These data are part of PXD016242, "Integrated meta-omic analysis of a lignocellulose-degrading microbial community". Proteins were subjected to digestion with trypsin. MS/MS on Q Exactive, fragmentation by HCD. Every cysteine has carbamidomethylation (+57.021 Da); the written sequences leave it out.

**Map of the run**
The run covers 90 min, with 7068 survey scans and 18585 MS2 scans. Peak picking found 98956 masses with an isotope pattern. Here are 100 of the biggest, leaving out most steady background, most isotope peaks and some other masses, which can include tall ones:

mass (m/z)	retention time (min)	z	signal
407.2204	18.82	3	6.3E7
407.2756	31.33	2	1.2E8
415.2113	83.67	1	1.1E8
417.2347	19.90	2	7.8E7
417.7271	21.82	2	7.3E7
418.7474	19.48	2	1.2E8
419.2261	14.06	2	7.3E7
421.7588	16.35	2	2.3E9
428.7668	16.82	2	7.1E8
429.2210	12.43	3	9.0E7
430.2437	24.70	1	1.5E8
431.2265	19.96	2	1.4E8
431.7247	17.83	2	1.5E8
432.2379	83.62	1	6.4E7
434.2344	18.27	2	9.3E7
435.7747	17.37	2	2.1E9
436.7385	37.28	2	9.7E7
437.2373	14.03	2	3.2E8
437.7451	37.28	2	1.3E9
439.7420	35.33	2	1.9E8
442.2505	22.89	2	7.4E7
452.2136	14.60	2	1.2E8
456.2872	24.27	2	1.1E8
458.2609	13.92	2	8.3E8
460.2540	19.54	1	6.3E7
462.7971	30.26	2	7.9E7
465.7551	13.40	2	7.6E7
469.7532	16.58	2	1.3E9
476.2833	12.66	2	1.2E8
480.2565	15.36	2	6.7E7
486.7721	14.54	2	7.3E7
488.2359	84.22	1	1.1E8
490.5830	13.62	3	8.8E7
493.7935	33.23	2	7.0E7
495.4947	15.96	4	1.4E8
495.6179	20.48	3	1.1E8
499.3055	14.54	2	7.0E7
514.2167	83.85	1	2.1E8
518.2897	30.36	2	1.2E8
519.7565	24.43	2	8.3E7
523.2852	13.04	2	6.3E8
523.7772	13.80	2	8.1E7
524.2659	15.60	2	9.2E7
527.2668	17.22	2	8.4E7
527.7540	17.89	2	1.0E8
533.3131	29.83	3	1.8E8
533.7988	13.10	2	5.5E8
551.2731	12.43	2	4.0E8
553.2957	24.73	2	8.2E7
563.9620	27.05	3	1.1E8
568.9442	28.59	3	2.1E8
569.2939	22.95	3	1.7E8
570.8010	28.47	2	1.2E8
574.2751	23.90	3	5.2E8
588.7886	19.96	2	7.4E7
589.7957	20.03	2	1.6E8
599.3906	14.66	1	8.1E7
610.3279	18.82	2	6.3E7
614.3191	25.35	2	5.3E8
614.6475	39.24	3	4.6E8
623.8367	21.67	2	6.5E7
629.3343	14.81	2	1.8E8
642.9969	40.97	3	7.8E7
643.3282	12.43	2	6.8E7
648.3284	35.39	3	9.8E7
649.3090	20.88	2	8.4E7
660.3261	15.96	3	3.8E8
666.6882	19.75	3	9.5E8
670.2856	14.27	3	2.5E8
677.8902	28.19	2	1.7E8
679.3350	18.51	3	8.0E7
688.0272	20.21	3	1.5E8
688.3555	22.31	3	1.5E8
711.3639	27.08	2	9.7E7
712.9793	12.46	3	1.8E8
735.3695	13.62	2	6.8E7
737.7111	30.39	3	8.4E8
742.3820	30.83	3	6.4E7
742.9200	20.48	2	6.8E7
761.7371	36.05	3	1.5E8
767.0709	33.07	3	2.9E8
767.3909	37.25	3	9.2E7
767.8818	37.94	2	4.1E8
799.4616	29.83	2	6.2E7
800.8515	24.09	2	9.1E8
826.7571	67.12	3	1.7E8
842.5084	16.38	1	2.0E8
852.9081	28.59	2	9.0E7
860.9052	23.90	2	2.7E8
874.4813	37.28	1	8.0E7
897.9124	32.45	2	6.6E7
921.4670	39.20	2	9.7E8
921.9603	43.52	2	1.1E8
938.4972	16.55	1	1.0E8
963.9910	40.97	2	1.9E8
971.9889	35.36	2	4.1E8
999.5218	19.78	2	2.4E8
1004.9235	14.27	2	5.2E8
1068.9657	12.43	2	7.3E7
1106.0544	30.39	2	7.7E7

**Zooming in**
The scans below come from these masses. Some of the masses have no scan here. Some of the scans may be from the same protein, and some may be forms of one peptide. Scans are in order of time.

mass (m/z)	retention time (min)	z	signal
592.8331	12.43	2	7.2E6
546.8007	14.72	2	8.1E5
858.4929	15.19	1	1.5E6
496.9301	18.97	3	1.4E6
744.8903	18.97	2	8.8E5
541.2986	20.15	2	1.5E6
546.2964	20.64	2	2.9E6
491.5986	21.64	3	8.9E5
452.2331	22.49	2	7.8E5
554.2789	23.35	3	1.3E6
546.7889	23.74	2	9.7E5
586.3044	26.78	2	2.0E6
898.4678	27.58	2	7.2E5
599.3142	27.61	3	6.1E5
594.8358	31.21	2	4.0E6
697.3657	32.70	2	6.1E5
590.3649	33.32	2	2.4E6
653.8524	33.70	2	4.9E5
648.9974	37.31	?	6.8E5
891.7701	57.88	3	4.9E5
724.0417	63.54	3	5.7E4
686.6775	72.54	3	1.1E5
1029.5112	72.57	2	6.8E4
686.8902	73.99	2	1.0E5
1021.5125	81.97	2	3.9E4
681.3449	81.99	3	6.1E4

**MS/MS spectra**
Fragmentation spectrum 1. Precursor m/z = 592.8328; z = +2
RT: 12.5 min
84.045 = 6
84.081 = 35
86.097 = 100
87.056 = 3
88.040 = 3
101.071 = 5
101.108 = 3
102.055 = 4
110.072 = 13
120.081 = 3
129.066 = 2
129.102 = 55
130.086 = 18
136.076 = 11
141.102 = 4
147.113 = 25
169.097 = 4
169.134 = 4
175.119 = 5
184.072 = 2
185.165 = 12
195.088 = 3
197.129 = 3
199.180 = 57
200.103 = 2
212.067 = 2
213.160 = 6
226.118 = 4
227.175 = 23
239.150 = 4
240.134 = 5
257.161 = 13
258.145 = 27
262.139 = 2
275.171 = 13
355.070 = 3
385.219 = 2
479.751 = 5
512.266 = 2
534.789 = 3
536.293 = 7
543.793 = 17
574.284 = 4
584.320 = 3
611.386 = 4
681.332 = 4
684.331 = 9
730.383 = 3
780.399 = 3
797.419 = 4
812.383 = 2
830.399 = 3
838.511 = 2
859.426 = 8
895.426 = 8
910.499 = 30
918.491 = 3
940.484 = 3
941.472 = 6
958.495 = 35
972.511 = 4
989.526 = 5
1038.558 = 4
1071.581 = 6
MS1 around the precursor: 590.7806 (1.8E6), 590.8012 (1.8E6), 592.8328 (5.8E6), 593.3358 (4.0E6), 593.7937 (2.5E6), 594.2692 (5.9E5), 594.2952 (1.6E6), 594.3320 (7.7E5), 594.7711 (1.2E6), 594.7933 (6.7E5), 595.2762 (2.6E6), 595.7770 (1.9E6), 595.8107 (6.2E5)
Best match: IIVQRPSDEK
Estimated confidence: 50%
Alternatives: none found
From: Large ribosomal subunit protein uL6 (rplF, A3DJI7, Acetivibrio thermocellus), if the peptide is right
Annotation:
y1: 147.113
y7: 859.426
y8: 958.495
y8(2+): 479.751
y9: 1071.581
y9(2+): 536.293
b2: 227.175
b9: 1038.558
y1-H2O: 129.102
y1-NH3: 130.086
y2-H2O: 258.145
y8-H2O: 940.484
y8-NH3: 941.472
a2: 199.180
p-NH3(2+): 584.320
internal IV-CO: 185.165
internal IV: 213.160
E-H2O immonium: 84.045
K-NH3 immonium: 84.081
L/I immonium: 86.097
D immonium: 88.040
Q immonium: 101.071
K immonium: 101.108
E immonium: 102.055

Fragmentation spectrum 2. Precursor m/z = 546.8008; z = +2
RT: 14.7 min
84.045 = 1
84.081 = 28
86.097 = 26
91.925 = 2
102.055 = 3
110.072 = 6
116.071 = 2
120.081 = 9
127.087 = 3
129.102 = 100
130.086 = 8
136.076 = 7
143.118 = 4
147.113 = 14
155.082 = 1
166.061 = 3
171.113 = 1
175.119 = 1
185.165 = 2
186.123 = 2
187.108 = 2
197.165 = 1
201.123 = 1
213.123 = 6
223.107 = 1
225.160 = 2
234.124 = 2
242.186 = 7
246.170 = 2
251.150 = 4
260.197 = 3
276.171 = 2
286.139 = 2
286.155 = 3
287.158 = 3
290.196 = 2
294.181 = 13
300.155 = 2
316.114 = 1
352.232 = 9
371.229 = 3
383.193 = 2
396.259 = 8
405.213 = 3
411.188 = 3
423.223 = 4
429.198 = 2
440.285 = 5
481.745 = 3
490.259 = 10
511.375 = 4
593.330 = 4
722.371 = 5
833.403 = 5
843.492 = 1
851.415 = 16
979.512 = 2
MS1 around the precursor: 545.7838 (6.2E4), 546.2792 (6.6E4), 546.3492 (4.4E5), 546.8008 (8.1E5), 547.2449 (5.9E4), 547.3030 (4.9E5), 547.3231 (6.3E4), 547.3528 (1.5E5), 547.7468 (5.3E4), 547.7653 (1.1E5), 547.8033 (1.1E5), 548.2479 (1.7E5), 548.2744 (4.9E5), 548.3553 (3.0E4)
Best match: IKEAVEEFK
Estimated confidence: 99%
Alternatives: none found
From: ATP synthase subunit alpha (atpA, A0A1H2QYX7, Tepidimicrobium xylanilyticum)
Annotation:
y1: 147.113
y2: 294.181
y3: 423.223
y6: 722.371
y7: 851.415
y8: 979.512
y8(2+): 490.259
b2: 242.186
b3: 371.229
y1-H2O: 129.102
y1-NH3: 130.086
y2-H2O: 276.171
y3-H2O: 405.213
y7-H2O: 833.403
y8-NH3(2+): 481.745
b2-NH3: 225.160
b4-NH3(2+): 213.123
internal EAV: 300.155
internal EAVE: 429.198
E-H2O immonium: 84.045
K-NH3 immonium: 84.081
L/I immonium: 86.097
E immonium: 102.055
F immonium: 120.081

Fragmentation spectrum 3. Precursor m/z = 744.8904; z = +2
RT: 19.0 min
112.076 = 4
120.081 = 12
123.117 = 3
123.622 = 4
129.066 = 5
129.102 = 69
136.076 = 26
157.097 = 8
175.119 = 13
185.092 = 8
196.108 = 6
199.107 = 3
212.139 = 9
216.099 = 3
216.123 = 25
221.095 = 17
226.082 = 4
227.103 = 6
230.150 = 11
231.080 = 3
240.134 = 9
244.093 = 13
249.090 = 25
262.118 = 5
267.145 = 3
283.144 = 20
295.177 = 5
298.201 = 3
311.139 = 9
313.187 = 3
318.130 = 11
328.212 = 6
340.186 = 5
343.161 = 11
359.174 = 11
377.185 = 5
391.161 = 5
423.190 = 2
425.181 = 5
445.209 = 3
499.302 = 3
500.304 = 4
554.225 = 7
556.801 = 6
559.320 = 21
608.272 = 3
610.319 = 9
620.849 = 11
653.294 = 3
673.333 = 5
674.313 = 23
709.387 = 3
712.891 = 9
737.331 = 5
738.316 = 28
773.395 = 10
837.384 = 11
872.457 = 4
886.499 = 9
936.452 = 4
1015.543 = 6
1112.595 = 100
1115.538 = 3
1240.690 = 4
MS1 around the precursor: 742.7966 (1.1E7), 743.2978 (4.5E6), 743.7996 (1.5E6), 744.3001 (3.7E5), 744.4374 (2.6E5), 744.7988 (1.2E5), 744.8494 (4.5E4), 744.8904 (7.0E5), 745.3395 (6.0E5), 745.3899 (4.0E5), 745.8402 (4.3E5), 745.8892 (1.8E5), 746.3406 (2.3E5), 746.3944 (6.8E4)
Best match: M(+15.99)TKPELVDALAER
Estimated confidence: 99%
Alternatives: none found
From: DNA-binding protein HU (hup, B5Y7J1, Coprothermobacter proteolyticus)
Annotation:
y1: 175.119
y5: 559.320
y8: 886.499
y9: 1015.543
y10: 1112.595
y10(2+): 556.801
y11: 1240.690
y11(2+): 620.849
b2: 249.090
b3: 377.185
b2-CH4SO: 185.092
b2-H2O: 231.080
b3-CH4SO: 313.187
b3-H2O: 359.174
a2: 221.095
p-CH4SO(2+): 712.891
internal PEL: 340.186

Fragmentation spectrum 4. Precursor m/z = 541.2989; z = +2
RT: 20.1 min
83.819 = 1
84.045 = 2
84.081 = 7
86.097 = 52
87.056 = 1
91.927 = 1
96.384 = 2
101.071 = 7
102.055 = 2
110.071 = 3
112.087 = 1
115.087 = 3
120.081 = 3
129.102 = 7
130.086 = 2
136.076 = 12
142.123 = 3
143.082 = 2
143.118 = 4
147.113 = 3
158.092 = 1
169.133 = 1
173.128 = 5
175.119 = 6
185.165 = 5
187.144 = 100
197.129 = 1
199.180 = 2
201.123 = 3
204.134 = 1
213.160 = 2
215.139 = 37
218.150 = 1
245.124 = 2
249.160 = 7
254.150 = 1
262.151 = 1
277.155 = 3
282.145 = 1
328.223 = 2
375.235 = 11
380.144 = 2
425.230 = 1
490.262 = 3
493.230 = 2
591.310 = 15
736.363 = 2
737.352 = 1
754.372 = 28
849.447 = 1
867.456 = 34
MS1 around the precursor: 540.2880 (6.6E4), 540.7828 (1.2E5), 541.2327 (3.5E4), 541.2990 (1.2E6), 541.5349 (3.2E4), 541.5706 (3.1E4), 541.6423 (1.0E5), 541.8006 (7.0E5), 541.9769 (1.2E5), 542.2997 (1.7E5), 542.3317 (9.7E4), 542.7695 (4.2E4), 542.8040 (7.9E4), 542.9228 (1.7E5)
Best match: TIIYTDISR
Estimated confidence: 99%
Alternatives: none found
From: 1-(5-phosphoribosyl)-5-[(5-phosphoribosylamino)methylideneamino] imidazole-4-carboxamide isomerase (hisA, A3DJF6, Acetivibrio thermocellus)
Annotation:
y1: 175.119
y2: 262.151
y3: 375.235
y4: 490.262
y5: 591.310
y6: 754.372
y7: 867.456
b2: 215.139
b3: 328.223
y1-NH3: 158.092
y2-NH3: 245.124
y6-H2O: 736.363
y6-NH3: 737.352
y7-H2O: 849.447
y7-H2O(2+): 425.230
b2-H2O: 197.129
a2: 187.144
internal IS-CO: 173.128
internal IS: 201.123
internal IY-CO: 249.160
internal IY: 277.155
internal YTD: 380.144
internal IYTD: 493.230
L/I immonium: 86.097
R-NH3 immonium: 112.087
Y immonium: 136.076

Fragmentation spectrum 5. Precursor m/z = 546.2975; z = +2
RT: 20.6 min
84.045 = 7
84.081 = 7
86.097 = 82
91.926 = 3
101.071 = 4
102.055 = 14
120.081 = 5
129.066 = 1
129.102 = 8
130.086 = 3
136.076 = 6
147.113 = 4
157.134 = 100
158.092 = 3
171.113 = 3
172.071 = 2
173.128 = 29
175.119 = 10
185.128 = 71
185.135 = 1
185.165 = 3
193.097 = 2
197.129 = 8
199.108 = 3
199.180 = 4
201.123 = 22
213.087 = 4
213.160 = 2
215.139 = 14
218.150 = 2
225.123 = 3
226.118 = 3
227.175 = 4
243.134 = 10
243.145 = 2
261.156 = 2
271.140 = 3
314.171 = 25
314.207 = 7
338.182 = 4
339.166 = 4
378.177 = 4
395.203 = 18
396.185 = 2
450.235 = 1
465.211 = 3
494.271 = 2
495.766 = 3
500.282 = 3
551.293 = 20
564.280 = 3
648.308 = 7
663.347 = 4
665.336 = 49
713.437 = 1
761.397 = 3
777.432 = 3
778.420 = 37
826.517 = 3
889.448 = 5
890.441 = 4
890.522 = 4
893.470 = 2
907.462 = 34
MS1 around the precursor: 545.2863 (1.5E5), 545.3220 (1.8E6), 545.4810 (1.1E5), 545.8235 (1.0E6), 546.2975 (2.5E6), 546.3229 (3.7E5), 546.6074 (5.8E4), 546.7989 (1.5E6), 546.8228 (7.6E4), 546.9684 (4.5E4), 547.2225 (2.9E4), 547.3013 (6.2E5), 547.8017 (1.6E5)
Best match: ALEINGVGYR
Estimated confidence: 99%
Alternatives: none found
From: Large ribosomal subunit protein uL6 (rplF, A3DJI7, Acetivibrio thermocellus)
Annotation:
y1: 175.119
y2: 338.182
y3: 395.203
y4: 494.271
y5: 551.293
y6: 665.336
y7: 778.420
y8: 907.462
b2: 185.128
b3: 314.171
y1-NH3: 158.092
y3-NH3: 378.177
y6-NH3: 648.308
y7-NH3: 761.397
y8-H2O: 889.448
y8-NH3: 890.441
a2: 157.134
internal NG: 172.071
internal LE-CO: 215.139
internal LE-H2O: 225.123
internal LE: 243.134
internal NGV: 271.140
E-H2O immonium: 84.045
L/I immonium: 86.097
E immonium: 102.055
Y immonium: 136.076
Looks chimeric with: TVILVVGM(+15.99)NK [z=2] - y1 147.113, b2 201.123, y2 261.156, b3 314.207, y4 465.211, y5 564.280, y6 663.347

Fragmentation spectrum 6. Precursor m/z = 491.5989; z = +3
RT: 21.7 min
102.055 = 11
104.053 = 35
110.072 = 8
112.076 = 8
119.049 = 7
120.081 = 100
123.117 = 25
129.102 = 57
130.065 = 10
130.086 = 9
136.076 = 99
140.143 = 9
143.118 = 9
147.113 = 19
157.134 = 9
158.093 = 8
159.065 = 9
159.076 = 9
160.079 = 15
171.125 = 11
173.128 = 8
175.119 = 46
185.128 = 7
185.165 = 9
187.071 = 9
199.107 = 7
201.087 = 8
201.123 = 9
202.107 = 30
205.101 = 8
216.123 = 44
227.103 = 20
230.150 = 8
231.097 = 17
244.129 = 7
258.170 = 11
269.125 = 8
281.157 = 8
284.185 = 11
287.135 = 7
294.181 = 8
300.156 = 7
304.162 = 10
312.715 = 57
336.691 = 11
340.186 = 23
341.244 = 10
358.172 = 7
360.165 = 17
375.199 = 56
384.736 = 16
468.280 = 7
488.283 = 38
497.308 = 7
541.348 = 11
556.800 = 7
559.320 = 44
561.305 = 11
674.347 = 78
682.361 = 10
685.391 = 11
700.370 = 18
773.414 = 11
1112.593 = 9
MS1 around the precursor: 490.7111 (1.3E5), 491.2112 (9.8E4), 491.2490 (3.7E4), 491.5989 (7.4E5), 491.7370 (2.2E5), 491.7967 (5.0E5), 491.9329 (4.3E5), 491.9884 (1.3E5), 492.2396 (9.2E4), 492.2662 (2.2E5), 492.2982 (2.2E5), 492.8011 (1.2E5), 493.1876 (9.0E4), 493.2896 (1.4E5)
Relative to scan 3, the neutral mass is about 15.99 Da lighter. The peaks in common include scan 3's y1, y5, y10 and y10(2+).
Best match: MTKPELVDALAER
Estimated confidence: 99%
Alternatives: none found
From: DNA-binding protein HU (hup, B5Y7J1, Coprothermobacter proteolyticus)
Annotation:
y1: 175.119
y2: 304.162
y3: 375.199
y4: 488.283
y5: 559.320
y6: 674.347
y7: 773.414
y10: 1112.593
y10(2+): 556.800
b6: 700.370
y1-NH3: 158.093
y2-NH3: 287.135
y3-NH3: 358.172
b6-H2O: 682.361
a2: 205.101
internal DAL: 300.156
internal PEL: 340.186
internal KPEL: 468.280
E immonium: 102.055
M immonium: 104.053

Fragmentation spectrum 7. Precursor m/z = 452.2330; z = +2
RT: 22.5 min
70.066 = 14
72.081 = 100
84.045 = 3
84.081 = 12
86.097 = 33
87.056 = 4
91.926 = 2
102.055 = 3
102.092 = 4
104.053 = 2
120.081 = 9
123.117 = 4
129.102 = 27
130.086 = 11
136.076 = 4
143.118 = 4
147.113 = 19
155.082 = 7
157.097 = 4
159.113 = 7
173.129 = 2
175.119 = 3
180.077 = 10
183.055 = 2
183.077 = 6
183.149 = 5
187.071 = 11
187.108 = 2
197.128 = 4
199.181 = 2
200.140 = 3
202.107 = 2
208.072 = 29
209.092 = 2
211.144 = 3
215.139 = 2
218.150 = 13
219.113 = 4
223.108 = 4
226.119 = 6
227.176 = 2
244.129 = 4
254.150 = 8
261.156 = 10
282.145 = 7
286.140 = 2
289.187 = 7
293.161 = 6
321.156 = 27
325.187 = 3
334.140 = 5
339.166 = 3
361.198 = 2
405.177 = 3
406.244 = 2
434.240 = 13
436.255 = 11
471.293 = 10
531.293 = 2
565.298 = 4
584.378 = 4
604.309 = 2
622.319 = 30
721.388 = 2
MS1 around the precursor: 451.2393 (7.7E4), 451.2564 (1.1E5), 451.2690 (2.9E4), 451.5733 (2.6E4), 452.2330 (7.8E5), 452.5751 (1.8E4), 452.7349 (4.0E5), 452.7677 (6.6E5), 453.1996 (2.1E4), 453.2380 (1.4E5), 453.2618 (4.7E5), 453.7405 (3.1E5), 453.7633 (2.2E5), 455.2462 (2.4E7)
Best match: (-17.03)-QAVGEFAAK
Estimated confidence: 99%
Alternatives: none found
From: Large ribosomal subunit protein uL6 (rplF, A3DJI7, Acetivibrio thermocellus)
Annotation:
y1: 147.113
y2: 218.150
y3: 289.187
y4: 436.255
y5: 565.298
y6: 622.319
y7: 721.388
y7(2+): 361.198
b2: 183.077
b3: 282.145
b4: 339.166
y1-H2O: 129.102
y1-NH3: 130.086
y2-H2O: 200.140
y6-H2O: 604.309
b4-H2O: 321.156
a1: 84.045
a2: 155.082
a3: 254.150
internal VG: 157.097
internal GE: 187.071
internal FA: 219.113
internal VGE: 286.140
internal GEF: 334.140
internal GEFA: 405.177
V immonium: 72.081
K-NH3 immonium: 84.081
E immonium: 102.055
F immonium: 120.081

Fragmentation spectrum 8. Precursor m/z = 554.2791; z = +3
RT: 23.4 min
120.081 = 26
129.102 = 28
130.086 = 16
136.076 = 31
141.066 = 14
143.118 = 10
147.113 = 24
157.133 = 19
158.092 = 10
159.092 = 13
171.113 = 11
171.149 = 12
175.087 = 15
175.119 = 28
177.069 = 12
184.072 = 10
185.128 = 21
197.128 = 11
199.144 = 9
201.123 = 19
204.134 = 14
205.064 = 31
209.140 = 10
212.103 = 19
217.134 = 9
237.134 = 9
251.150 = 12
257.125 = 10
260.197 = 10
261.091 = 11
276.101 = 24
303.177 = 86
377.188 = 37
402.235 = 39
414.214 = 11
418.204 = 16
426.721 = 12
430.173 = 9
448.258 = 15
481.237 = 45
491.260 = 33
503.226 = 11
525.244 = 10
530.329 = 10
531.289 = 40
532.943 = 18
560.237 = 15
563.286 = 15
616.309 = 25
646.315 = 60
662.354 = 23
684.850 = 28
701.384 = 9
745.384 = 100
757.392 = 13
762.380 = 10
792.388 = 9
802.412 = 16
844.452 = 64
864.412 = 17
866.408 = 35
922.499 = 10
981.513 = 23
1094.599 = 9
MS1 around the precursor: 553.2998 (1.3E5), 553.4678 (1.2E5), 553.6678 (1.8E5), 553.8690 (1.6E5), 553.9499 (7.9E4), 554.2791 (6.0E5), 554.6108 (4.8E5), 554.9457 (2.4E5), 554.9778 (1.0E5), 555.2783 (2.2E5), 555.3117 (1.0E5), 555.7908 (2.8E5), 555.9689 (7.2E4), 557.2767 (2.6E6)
Best match: M(+15.99)GAQYLHVVDLDGAR
Estimated confidence: 90%
Alternatives: none found
From: 1-(5-phosphoribosyl)-5-[(5-phosphoribosylamino)methylideneamino] imidazole-4-carboxamide isomerase (hisA, A3DJF6, Acetivibrio thermocellus)
Annotation:
y1: 175.119
y3: 303.177
y4: 418.204
y5: 531.289
y6: 646.315
y7: 745.384
y8: 844.452
y9: 981.513
y9(2+): 491.260
y10: 1094.599
y14(2+): 757.392
b2: 205.064
b3: 276.101
y1-NH3: 158.092
y8-NH3(2+): 414.214
y12-NH3(2+): 684.850
b2-CH4SO: 141.066
b3-CH4SO: 212.103
b5-CH4SO: 503.226
b6-CH4SO: 616.309
a2: 177.069
p-CH4SO(3+): 532.943
internal VV-CO: 171.149
internal VV: 199.144
internal HV-CO: 209.140
internal HV: 237.134
internal LH: 251.150
internal GAQ: 257.125
Y immonium: 136.076
Looks chimeric with: AGLGM(+15.99)VDGMLK [z=2] - y1 147.113, y2 260.197, y4 448.258, y5 563.286, y6 662.354, y8 866.408

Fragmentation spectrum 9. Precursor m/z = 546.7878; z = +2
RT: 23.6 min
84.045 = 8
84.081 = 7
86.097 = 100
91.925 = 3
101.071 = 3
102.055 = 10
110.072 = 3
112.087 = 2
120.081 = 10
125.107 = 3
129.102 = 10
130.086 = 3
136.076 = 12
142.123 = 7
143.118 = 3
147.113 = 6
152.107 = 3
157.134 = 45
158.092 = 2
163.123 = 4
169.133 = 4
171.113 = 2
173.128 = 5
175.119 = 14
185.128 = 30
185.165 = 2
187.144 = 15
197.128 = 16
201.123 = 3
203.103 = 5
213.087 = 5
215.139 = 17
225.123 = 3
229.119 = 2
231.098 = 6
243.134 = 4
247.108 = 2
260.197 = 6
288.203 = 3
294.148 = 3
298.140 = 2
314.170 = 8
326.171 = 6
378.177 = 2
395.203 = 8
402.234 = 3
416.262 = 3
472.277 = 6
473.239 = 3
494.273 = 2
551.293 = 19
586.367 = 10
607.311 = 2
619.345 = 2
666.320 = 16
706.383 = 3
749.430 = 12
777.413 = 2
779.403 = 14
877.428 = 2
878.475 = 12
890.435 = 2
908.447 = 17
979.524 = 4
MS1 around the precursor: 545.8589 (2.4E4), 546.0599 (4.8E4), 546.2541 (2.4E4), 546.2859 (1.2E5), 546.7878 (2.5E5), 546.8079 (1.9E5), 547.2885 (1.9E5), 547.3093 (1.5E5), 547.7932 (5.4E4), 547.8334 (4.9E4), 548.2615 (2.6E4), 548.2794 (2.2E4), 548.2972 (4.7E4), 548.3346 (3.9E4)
Against scan 5, the neutral mass is about 0.98 Da heavier. Shared peaks include that scan's b2, b3, y1, y3, y4 and y5. Shifted by that mass: scan 5's y6 to 666.320, y7 to 779.403, y8 to 908.447.
Best match: ALEIN(+0.98)GVGYR
Estimated confidence: 99%
Alternatives: none found
From: Large ribosomal subunit protein uL6 (rplF, A3DJI7, Acetivibrio thermocellus)
Annotation:
y1: 175.119
y3: 395.203
y4: 494.273
y5: 551.293
y6: 666.320
y7: 779.403
y8: 908.447
b2: 185.128
b3: 314.170
y1-NH3: 158.092
y3-NH3: 378.177
y8-H2O: 890.435
a2: 157.134
internal IN(+0.98)-CO: 201.123
internal LE-CO: 215.139
internal LE-H2O: 225.123
internal IN(+0.98): 229.119
internal LE: 243.134
E-H2O immonium: 84.045
L/I immonium: 86.097
E immonium: 102.055
R-NH3 immonium: 112.087
Y immonium: 136.076

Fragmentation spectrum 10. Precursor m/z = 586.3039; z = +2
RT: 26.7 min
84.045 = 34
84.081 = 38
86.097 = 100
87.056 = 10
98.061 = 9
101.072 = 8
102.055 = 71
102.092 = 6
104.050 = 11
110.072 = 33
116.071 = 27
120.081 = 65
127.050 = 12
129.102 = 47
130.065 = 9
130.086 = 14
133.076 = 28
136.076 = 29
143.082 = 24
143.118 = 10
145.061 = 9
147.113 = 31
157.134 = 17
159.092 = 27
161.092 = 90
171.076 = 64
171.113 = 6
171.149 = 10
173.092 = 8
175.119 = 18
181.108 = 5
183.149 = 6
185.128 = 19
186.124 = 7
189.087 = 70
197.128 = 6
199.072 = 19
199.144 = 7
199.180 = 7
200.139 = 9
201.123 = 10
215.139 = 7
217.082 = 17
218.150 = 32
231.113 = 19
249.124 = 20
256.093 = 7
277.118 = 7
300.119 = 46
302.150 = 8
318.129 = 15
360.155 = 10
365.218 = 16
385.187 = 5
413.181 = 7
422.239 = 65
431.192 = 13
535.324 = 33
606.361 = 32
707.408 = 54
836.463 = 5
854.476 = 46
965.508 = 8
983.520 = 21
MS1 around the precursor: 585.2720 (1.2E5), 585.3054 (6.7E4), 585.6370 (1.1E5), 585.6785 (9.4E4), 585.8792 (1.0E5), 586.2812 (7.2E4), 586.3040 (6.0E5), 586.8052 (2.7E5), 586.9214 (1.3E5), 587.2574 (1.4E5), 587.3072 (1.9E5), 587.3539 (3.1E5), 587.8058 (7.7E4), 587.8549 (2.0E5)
Best match: TSEFTAIGFAK
Estimated confidence: 99%
Alternatives: none found
From: 1-(5-phosphoribosyl)-5-[(5-phosphoribosylamino)methylideneamino] imidazole-4-carboxamide isomerase (hisA, A3DJF6, Acetivibrio thermocellus)
Annotation:
y1: 147.113
y2: 218.150
y3: 365.218
y4: 422.239
y5: 535.324
y6: 606.361
y7: 707.408
y8: 854.476
y9: 983.520
b2: 189.087
b3: 318.129
y1-H2O: 129.102
y1-NH3: 130.086
y2-H2O: 200.139
y2-NH3: 201.123
y8-H2O: 836.463
y9-H2O: 965.508
b2-H2O: 171.076
b3-H2O: 300.119
a2: 161.092
internal IG-CO: 143.118
internal AI-CO: 157.134
internal IG: 171.113
internal TA: 173.092
internal AI: 185.128
internal SE-H2O: 199.072
internal SE: 217.082
internal FT-H2O: 231.113
internal FT: 249.124
internal EF: 277.118
E-H2O immonium: 84.045
K-NH3 immonium: 84.081
L/I immonium: 86.097
E immonium: 102.055
F immonium: 120.081

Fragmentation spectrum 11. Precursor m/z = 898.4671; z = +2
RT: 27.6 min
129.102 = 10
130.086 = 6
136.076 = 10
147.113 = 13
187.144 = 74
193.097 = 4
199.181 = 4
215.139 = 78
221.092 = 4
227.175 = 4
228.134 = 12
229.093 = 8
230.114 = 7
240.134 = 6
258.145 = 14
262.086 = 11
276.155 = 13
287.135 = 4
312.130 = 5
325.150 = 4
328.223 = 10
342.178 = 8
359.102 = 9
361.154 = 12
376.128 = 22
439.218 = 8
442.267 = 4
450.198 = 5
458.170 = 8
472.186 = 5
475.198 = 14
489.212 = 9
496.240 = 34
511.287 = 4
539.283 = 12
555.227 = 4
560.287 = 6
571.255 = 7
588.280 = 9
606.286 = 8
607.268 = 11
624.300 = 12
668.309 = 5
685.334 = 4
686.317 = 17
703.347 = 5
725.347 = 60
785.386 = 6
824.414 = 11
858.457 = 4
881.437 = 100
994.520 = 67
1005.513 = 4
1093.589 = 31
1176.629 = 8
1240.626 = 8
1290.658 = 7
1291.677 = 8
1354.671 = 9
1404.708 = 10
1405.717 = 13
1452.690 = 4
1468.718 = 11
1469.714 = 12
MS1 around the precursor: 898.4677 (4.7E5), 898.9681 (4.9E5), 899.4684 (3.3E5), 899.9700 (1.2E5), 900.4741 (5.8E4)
Best match: TLINNM(+15.99)VIGVTQGYEK
Estimated confidence: 99%
Alternatives: none found
From: Large ribosomal subunit protein uL6 (rplF, A3DJI7, Acetivibrio thermocellus)
Annotation:
y1: 147.113
y2: 276.155
y3: 439.218
y4: 496.240
y5: 624.300
y6: 725.347
y7: 824.414
y8: 881.437
y9: 994.520
y10: 1093.589
y11: 1240.626
y12: 1354.671
y13: 1468.718
b2: 215.139
b3: 328.223
b4: 442.267
b6: 703.347
y1-H2O: 129.102
y1-NH3: 130.086
y2-H2O: 258.145
y5-H2O: 606.286
y5-NH3: 607.268
y11-CH4SO: 1176.629
y13-CH4SO: 1404.708
b5-NH3: 539.283
b6-H2O: 685.334
b6-NH3: 686.317
b7-NH3: 785.386
a2: 187.144
internal GY-CO: 193.097
internal LI-CO: 199.181
internal GY: 221.092
internal LI: 227.175
internal IN: 228.134
internal NN: 229.093
internal TQ: 230.114
internal NM(+15.99): 262.086
internal TQG: 287.135
internal INN: 342.178
internal NM(+15.99)V: 361.154
internal NNM(+15.99): 376.128
internal TQGY: 450.198
internal NNM(+15.99)V: 475.198
internal INNM(+15.99): 489.212
Y immonium: 136.076
y13-CH4SO isotope: 1405.717
y13 isotope: 1469.714

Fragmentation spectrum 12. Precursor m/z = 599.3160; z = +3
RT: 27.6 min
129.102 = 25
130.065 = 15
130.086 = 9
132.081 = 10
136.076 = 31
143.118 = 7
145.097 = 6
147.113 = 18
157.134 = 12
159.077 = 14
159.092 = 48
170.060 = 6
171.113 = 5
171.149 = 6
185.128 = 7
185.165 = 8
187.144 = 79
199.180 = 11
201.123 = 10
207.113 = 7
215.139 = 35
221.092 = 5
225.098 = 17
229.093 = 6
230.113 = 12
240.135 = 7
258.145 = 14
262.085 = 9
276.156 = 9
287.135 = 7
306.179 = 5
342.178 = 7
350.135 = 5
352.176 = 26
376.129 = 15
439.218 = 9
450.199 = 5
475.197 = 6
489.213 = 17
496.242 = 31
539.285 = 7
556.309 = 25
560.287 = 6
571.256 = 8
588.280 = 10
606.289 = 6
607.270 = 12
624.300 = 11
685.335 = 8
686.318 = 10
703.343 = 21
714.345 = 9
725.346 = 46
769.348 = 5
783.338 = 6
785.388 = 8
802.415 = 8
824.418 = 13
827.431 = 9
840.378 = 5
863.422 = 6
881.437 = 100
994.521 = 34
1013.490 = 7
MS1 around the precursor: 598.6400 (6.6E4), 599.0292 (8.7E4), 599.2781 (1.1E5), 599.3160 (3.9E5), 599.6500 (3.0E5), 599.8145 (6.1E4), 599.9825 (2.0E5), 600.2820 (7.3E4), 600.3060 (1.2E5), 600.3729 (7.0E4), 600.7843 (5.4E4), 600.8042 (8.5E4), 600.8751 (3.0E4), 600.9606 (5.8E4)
Same neutral mass as scan 11, at another charge and at about the same time. The peaks in common include that scan's y2, y3, y4, y5, y6, y7, y8 and y9.
Best match: TLINNM(+15.99)VIGVTQGYEK
Estimated confidence: 99%
Alternatives: none found
From: Large ribosomal subunit protein uL6 (rplF, A3DJI7, Acetivibrio thermocellus)
Annotation:
y1: 147.113
y2: 276.156
y3: 439.218
y4: 496.242
y5: 624.300
y6: 725.346
y7: 824.418
y8: 881.437
y9: 994.521
b2: 215.139
b5: 556.309
b6: 703.343
b7: 802.415
y1-H2O: 129.102
y1-NH3: 130.086
y2-H2O: 258.145
y5-H2O: 606.289
y5-NH3: 607.270
y8-H2O: 863.422
b5-NH3: 539.285
b6-H2O: 685.335
b6-NH3: 686.318
b7-NH3: 785.388
a2: 187.144
internal IG-CO: 143.118
internal IG: 171.113
internal VT: 201.123
internal GY: 221.092
internal NN: 229.093
internal TQ: 230.113
internal NM(+15.99): 262.085
internal TQG: 287.135
internal INN: 342.178
internal GYE: 350.135
internal NNM(+15.99): 376.129
internal TQGY: 450.199
internal NNM(+15.99)V: 475.197
internal INNM(+15.99): 489.213
Y immonium: 136.076

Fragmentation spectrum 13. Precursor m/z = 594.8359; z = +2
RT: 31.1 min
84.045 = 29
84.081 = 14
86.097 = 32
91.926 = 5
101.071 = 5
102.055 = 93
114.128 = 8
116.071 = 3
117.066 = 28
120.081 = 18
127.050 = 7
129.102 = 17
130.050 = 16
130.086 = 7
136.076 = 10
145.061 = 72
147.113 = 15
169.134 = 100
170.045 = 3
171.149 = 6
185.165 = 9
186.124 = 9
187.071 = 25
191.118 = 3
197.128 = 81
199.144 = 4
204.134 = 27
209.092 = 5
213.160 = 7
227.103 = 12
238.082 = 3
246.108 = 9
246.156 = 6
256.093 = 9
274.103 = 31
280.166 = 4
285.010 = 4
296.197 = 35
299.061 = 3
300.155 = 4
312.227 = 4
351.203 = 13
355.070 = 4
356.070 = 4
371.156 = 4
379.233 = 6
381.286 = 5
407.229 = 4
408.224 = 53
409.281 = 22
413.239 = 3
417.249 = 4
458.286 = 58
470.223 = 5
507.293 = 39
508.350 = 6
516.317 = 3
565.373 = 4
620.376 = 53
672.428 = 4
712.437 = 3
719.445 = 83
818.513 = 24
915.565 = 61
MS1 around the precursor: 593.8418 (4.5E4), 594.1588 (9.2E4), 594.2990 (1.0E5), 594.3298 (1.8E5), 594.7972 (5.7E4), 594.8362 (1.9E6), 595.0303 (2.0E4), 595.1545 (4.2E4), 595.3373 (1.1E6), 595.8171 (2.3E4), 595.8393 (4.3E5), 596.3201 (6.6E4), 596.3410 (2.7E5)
Best match: SGEPVVLVGFGK
Estimated confidence: 99%
Alternatives: none found
From: DNA-binding protein HU (hup, B5Y7J1, Coprothermobacter proteolyticus)
Annotation:
y1: 147.113
y2: 204.134
y3: 351.203
y4: 408.224
y5: 507.293
y6: 620.376
y7: 719.445
y8: 818.513
y9: 915.565
y9(2+): 458.286
b2: 145.061
b3: 274.103
b4: 371.156
b5: 470.223
y1-H2O: 129.102
y1-NH3: 130.086
y2-H2O: 186.124
b2-H2O: 127.050
b3-H2O: 256.093
a2: 117.066
a3: 246.108
internal PV-CO: 169.134
internal VV-CO: 171.149
internal VL-CO: 185.165
internal GE: 187.071
internal PV: 197.128
internal VV: 199.144
internal EP-H2O: 209.092
internal VL: 213.160
internal EP: 227.103
internal PVV: 296.197
internal VVL: 312.227
internal PVVL: 409.281
internal LVGF: 417.249
internal PVVLV: 508.350
internal PVVLVG: 565.373
E-H2O immonium: 84.045
K-NH3 immonium: 84.081
L/I immonium: 86.097
E immonium: 102.055
F immonium: 120.081

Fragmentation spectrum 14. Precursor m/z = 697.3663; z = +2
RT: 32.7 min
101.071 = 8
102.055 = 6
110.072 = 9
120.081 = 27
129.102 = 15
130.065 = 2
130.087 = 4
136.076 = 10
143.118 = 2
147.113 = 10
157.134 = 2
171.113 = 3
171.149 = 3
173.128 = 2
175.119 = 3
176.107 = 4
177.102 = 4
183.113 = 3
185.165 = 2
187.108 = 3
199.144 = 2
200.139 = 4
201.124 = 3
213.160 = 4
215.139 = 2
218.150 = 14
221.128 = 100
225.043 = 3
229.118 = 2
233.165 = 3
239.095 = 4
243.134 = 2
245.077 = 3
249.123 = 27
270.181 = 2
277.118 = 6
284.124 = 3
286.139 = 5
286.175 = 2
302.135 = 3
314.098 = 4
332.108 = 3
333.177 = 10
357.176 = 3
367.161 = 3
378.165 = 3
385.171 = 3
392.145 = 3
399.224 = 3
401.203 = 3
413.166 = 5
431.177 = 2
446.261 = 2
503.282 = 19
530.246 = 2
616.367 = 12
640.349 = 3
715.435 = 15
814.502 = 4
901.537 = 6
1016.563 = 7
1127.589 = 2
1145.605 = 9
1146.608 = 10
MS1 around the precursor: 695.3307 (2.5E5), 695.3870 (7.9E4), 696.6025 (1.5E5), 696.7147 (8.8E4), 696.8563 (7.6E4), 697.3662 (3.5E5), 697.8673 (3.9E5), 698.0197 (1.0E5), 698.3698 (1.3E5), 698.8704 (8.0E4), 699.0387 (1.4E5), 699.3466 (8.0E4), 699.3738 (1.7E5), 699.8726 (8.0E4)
Best match: TFEDSVVIGIDAK
Estimated confidence: 99%
Alternatives: none found
From: 1-(5-phosphoribosyl)-5-[(5-phosphoribosylamino)methylideneamino] imidazole-4-carboxamide isomerase (hisA, A3DJF6, Acetivibrio thermocellus)
Annotation:
y1: 147.113
y2: 218.150
y3: 333.177
y4: 446.261
y5: 503.282
y6: 616.367
y7: 715.435
y8: 814.502
y9: 901.537
y10: 1016.563
y11: 1145.605
b2: 249.123
b3: 378.165
y1-H2O: 129.102
y1-NH3: 130.087
y2-H2O: 200.139
y2-NH3: 201.124
y11-H2O: 1127.589
a2: 221.128
internal IG-CO: 143.118
internal IG: 171.113
internal VV-CO: 171.149
internal VI-CO: 185.165
internal SV: 187.108
internal VV: 199.144
internal VI: 213.160
internal ID: 229.118
internal ED: 245.077
internal VIG: 270.181
internal FE: 277.118
internal DSV-H2O: 284.124
internal GID: 286.139
internal SVV: 286.175
internal DSV: 302.135
internal EDS-H2O: 314.098
internal EDS: 332.108
internal GIDA: 357.176
internal FED: 392.145
internal IGID: 399.224
internal DSVV: 401.203
internal EDSV: 431.177
E immonium: 102.055
F immonium: 120.081
y11 isotope: 1146.608

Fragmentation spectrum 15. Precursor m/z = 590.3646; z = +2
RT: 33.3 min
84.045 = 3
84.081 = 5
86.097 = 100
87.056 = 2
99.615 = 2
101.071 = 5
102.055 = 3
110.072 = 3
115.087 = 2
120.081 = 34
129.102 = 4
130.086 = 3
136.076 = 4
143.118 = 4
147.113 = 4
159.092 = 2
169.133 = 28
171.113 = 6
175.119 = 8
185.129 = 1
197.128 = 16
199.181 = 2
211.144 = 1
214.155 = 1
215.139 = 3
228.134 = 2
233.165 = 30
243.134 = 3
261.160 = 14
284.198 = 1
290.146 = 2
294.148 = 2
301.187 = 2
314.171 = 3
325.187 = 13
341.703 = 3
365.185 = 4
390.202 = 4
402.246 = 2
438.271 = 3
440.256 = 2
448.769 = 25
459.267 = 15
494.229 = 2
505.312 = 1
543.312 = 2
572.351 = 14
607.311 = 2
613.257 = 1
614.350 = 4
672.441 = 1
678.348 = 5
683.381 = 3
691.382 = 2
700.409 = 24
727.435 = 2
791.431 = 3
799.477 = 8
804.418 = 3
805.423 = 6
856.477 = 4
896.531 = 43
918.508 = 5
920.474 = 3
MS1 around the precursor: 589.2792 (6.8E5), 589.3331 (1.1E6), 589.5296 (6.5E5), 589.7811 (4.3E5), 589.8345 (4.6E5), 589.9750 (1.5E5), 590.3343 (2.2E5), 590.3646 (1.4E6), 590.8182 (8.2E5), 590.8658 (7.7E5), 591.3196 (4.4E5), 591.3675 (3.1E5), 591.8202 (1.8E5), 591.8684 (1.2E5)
Best match: LGIPVQLGGGIR
Estimated confidence: 99%
Alternatives: none found
From: 1-(5-phosphoribosyl)-5-[(5-phosphoribosylamino)methylideneamino] imidazole-4-carboxamide isomerase (hisA, A3DJF6, Acetivibrio thermocellus)
Annotation:
y1: 175.119
y4: 402.246
y5: 459.267
y6: 572.351
y7: 700.409
y8: 799.477
y9: 896.531
y9(2+): 448.769
y10(2+): 505.312
b2: 171.113
b3: 284.198
y7-NH3: 683.381
y9-NH3(2+): 440.256
a2: 143.118
internal PV-CO: 169.133
internal PV: 197.128
internal IP: 211.144
internal VQ: 228.134
internal PVQ: 325.187
internal IPVQ: 438.271
Q-NH3 immonium: 84.045
L/I immonium: 86.097
Q immonium: 101.071

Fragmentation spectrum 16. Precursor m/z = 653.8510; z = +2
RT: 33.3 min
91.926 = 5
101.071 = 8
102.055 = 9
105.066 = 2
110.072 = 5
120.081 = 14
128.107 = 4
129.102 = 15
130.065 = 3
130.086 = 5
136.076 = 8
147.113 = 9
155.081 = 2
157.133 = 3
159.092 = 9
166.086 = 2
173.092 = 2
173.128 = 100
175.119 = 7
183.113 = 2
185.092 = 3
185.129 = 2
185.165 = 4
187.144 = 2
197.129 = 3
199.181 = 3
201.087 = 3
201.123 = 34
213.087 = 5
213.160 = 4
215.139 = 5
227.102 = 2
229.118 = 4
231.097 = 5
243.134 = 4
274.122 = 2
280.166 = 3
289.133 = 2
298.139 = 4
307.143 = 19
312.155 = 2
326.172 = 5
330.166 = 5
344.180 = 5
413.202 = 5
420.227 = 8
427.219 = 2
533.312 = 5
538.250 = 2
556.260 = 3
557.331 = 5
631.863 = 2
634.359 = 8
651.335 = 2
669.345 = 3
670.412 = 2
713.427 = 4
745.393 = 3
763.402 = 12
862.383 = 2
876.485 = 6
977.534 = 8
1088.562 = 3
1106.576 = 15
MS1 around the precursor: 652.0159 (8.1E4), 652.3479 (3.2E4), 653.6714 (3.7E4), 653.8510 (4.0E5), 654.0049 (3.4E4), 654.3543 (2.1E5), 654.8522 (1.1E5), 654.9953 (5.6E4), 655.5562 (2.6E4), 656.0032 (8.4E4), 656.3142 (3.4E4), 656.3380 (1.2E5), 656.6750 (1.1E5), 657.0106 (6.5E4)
Best match: TVETIETLLCK
Estimated confidence: 99%
Alternatives: none found
From: 1-(5-phosphoribosyl)-5-[(5-phosphoribosylamino)methylideneamino] imidazole-4-carboxamide isomerase (hisA, A3DJF6, Acetivibrio thermocellus)
Annotation:
y1: 147.113
y2: 307.143
y3: 420.227
y4: 533.312
y5: 634.359
y6: 763.402
y7: 876.485
y8: 977.534
y9: 1106.576
b2: 201.123
b3: 330.166
y1-H2O: 129.102
y1-NH3: 130.086
y2-H2O: 289.133
y6-H2O: 745.393
y9-H2O: 1088.562
b2-H2O: 183.113
b3-H2O: 312.155
b4-H2O: 413.202
a2: 173.128
internal TI-CO: 187.144
internal TI-H2O: 197.129
internal ET-H2O: 213.087
internal TI: 215.139
internal VE: 229.118
internal ET: 231.097
internal IE: 243.134
internal LC: 274.122
internal ETI-H2O: 326.172
internal ETI: 344.180
E immonium: 102.055

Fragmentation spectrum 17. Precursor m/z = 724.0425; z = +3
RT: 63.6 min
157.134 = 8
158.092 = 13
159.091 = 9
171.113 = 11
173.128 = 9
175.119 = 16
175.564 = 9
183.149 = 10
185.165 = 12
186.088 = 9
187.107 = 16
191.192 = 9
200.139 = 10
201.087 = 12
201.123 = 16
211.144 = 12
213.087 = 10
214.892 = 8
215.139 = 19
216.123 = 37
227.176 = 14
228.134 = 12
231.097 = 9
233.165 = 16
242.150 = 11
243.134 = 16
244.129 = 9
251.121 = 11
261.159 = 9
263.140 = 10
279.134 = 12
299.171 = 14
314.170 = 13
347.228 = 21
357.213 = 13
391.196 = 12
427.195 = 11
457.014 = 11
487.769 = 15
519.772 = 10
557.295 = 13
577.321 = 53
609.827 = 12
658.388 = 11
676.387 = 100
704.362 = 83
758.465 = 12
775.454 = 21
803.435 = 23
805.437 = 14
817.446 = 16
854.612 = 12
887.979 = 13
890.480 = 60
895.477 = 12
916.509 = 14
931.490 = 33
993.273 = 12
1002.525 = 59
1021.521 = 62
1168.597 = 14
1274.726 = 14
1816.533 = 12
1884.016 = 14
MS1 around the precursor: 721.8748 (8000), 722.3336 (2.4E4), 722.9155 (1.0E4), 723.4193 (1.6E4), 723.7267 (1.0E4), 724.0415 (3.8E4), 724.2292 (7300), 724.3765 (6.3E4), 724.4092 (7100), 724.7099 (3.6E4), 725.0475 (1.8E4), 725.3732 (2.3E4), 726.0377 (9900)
Best match: KDAELFLNAFMDVVTETVK
Estimated confidence: 99%
Alternatives: none found
From: DNA-binding protein HU (hup, B5Y7J1, Coprothermobacter proteolyticus)
Annotation:
y3: 347.228
y5: 577.321
y6: 676.387
y7: 775.454
y8: 890.480
y9: 1021.521
y10: 1168.597
b2: 244.129
b5: 557.295
b6: 704.362
b7: 817.446
b8: 931.490
b9: 1002.525
internal NA-CO: 158.092
internal VT-CO: 173.128
internal NA: 186.088
internal LN-CO: 200.139
internal AE: 201.087
internal VT: 201.123
internal TE-H2O: 213.087
internal EL-CO: 215.139
internal LN: 228.134
internal TE: 231.097
internal LF-CO: 233.165
internal EL: 243.134
internal LF: 261.159
internal LNA: 299.171
internal AEL: 314.170

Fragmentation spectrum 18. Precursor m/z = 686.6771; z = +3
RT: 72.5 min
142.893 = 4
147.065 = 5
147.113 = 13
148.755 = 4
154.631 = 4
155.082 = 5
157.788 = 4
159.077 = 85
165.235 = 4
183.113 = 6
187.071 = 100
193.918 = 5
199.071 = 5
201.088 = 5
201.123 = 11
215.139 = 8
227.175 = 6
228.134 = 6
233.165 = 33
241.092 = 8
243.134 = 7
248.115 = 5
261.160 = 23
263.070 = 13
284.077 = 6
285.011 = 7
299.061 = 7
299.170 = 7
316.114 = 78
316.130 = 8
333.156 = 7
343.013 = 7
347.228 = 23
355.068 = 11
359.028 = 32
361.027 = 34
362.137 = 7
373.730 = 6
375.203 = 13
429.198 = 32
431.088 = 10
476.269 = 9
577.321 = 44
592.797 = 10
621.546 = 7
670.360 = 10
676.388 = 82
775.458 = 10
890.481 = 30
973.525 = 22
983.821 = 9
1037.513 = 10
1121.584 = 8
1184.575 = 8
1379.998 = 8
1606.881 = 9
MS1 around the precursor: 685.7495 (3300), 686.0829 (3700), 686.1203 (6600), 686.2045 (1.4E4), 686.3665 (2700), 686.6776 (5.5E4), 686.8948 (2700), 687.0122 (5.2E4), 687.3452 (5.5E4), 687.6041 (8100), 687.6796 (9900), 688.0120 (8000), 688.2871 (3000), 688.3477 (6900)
Compared with scan 17, this peptide measures about 112.10 Da lighter. Shared peaks include scan 17's y3, y5, y6, y7 and y8.
Best match: DAELFLNAFM(+15.99)DVVTETVK
Estimated confidence: 99%
Alternatives: none found
From: DNA-binding protein HU (hup, B5Y7J1, Coprothermobacter proteolyticus)
Annotation:
y1: 147.113
y3: 347.228
y4: 476.269
y5: 577.321
y6: 676.388
y7: 775.458
y8: 890.481
y9: 1037.513
y10(2+): 592.797
b2: 187.071
b3: 316.114
b4: 429.198
y9-CH4SO: 973.525
a2: 159.077
internal VT-H2O: 183.113
internal AE: 201.088
internal VT: 201.123
internal EL-CO: 215.139
internal LN: 228.134
internal LF-CO: 233.165
internal EL: 243.134
internal LF: 261.160
internal M(+15.99)D: 263.070
internal LNA: 299.170
internal NAF: 333.156
internal M(+15.99)DV: 362.137
internal FLN: 375.203

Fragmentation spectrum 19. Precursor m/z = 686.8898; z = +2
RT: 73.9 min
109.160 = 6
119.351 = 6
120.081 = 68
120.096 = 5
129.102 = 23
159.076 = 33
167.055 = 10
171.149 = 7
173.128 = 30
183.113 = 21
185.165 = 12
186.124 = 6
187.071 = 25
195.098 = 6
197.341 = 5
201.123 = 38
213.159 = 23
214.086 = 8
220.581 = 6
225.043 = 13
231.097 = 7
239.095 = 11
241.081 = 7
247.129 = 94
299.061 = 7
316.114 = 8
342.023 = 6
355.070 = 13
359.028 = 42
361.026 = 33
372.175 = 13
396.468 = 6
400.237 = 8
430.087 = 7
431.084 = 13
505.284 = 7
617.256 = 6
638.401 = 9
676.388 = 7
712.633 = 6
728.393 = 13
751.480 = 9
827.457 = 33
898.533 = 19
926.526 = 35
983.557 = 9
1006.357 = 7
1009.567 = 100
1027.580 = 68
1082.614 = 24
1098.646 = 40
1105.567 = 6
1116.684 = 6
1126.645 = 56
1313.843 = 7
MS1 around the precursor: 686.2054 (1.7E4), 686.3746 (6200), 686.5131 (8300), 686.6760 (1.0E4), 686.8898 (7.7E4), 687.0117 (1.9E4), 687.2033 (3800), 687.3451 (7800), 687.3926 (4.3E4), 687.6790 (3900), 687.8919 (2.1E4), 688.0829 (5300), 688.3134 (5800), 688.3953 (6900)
Best match: unidentified

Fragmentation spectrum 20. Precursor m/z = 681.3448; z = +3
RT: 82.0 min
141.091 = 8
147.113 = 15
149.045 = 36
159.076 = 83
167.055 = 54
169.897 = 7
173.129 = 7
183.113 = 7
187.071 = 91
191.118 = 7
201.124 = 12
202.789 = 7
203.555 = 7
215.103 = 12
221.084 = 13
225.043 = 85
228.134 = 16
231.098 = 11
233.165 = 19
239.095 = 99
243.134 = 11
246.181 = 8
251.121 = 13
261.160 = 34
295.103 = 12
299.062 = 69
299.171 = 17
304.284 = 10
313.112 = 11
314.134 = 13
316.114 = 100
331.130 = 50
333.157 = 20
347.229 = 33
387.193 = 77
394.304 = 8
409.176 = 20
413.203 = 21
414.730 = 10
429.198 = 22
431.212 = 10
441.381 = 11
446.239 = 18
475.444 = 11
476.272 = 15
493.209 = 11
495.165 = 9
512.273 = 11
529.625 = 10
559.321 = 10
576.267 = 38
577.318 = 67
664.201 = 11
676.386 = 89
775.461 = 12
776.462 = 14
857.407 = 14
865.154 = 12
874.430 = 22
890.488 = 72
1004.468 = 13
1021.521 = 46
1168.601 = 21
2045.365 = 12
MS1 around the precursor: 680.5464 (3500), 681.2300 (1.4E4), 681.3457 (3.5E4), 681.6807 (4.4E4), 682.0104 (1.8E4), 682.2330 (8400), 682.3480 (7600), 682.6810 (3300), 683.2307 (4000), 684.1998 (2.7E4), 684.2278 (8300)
Compared with scan 18, the neutral mass is about 16.00 Da lighter. Shared peaks include scan 18's b4, y1, y3, y4, y5, y6, y7 and y8. Shifted by that mass: that scan's y9 to 1021.521.
Best match: DAELFLNAFMDVVTETVK
Estimated confidence: 99%
Alternatives: none found
From: DNA-binding protein HU (hup, B5Y7J1, Coprothermobacter proteolyticus)
Annotation:
y1: 147.113
y2: 246.181
y3: 347.229
y4: 476.272
y5: 577.318
y6: 676.386
y7: 775.461
y8: 890.488
y9: 1021.521
y10: 1168.601
b2: 187.071
b3: 316.114
b4: 429.198
b5: 576.267
b8: 874.430
b8-NH3: 857.407
b9-NH3: 1004.468
a2: 159.076
internal VT-CO: 173.129
internal VT-H2O: 183.113
internal VT: 201.124
internal DV: 215.103
internal LN: 228.134
internal TE: 231.098
internal LF-CO: 233.165
internal EL: 243.134
internal LF: 261.160
internal LNA: 299.171
internal NAF: 333.157
internal VTET: 431.212
internal FLNA: 446.239
internal FMDV: 493.209

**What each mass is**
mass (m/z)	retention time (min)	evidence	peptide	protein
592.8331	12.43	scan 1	IIVQRPSDEK (only a guess)	rplF, if the peptide is right
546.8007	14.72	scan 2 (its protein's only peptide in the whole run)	IKEAVEEFK	atpA (rests on one peptide)
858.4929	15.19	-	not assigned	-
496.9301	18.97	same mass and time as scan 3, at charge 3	M(+15.99)TKPELVDALAER	hup
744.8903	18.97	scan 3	M(+15.99)TKPELVDALAER	hup
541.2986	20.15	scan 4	TIIYTDISR	hisA
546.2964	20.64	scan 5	ALEINGVGYR	rplF
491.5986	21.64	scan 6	MTKPELVDALAER	hup
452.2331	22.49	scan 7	(-17.03)-QAVGEFAAK	rplF
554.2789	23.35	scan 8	M(+15.99)GAQYLHVVDLDGAR	hisA
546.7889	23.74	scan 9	ALEIN(+0.98)GVGYR	rplF
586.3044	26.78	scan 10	TSEFTAIGFAK	hisA
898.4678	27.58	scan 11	TLINNM(+15.99)VIGVTQGYEK	rplF
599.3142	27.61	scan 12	TLINNM(+15.99)VIGVTQGYEK	rplF
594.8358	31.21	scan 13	SGEPVVLVGFGK	hup
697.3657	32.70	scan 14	TFEDSVVIGIDAK	hisA
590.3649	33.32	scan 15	LGIPVQLGGGIR	hisA
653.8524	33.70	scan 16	TVETIETLLCK	hisA
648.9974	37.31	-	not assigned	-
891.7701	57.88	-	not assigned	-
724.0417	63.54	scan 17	KDAELFLNAFMDVVTETVK	hup
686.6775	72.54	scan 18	DAELFLNAFM(+15.99)DVVTETVK	hup
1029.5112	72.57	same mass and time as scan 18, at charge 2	DAELFLNAFM(+15.99)DVVTETVK	hup
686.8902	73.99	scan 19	not assigned	-
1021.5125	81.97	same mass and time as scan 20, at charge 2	DAELFLNAFMDVVTETVK	hup
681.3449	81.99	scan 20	DAELFLNAFMDVVTETVK	hup

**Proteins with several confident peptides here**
- Scans 3, 6, 13, 17, 18 and 20: 4 peptides of DNA-binding protein HU (hup, B5Y7J1, Coprothermobacter proteolyticus). These scans cover residues 1-13 and 19-49 of its 87 residues.
- Scans 4, 8, 10, 14, 15 and 16: 6 peptides of 1-(5-phosphoribosyl)-5-[(5-phosphoribosylamino)methylideneamino] imidazole-4-carboxamide isomerase (hisA, A3DJF6, Acetivibrio thermocellus). These scans cover residues 42-56, 73-95, 119-131, 143-153 and 162-170 of its 237 residues.
- Scans 5, 7, 9, 11 and 12: 3 peptides of Large ribosomal subunit protein uL6 (rplF, A3DJI7, Acetivibrio thermocellus). These scans cover residues 71-96 and 140-148 of its 183 residues. Scan 1 may belong here too.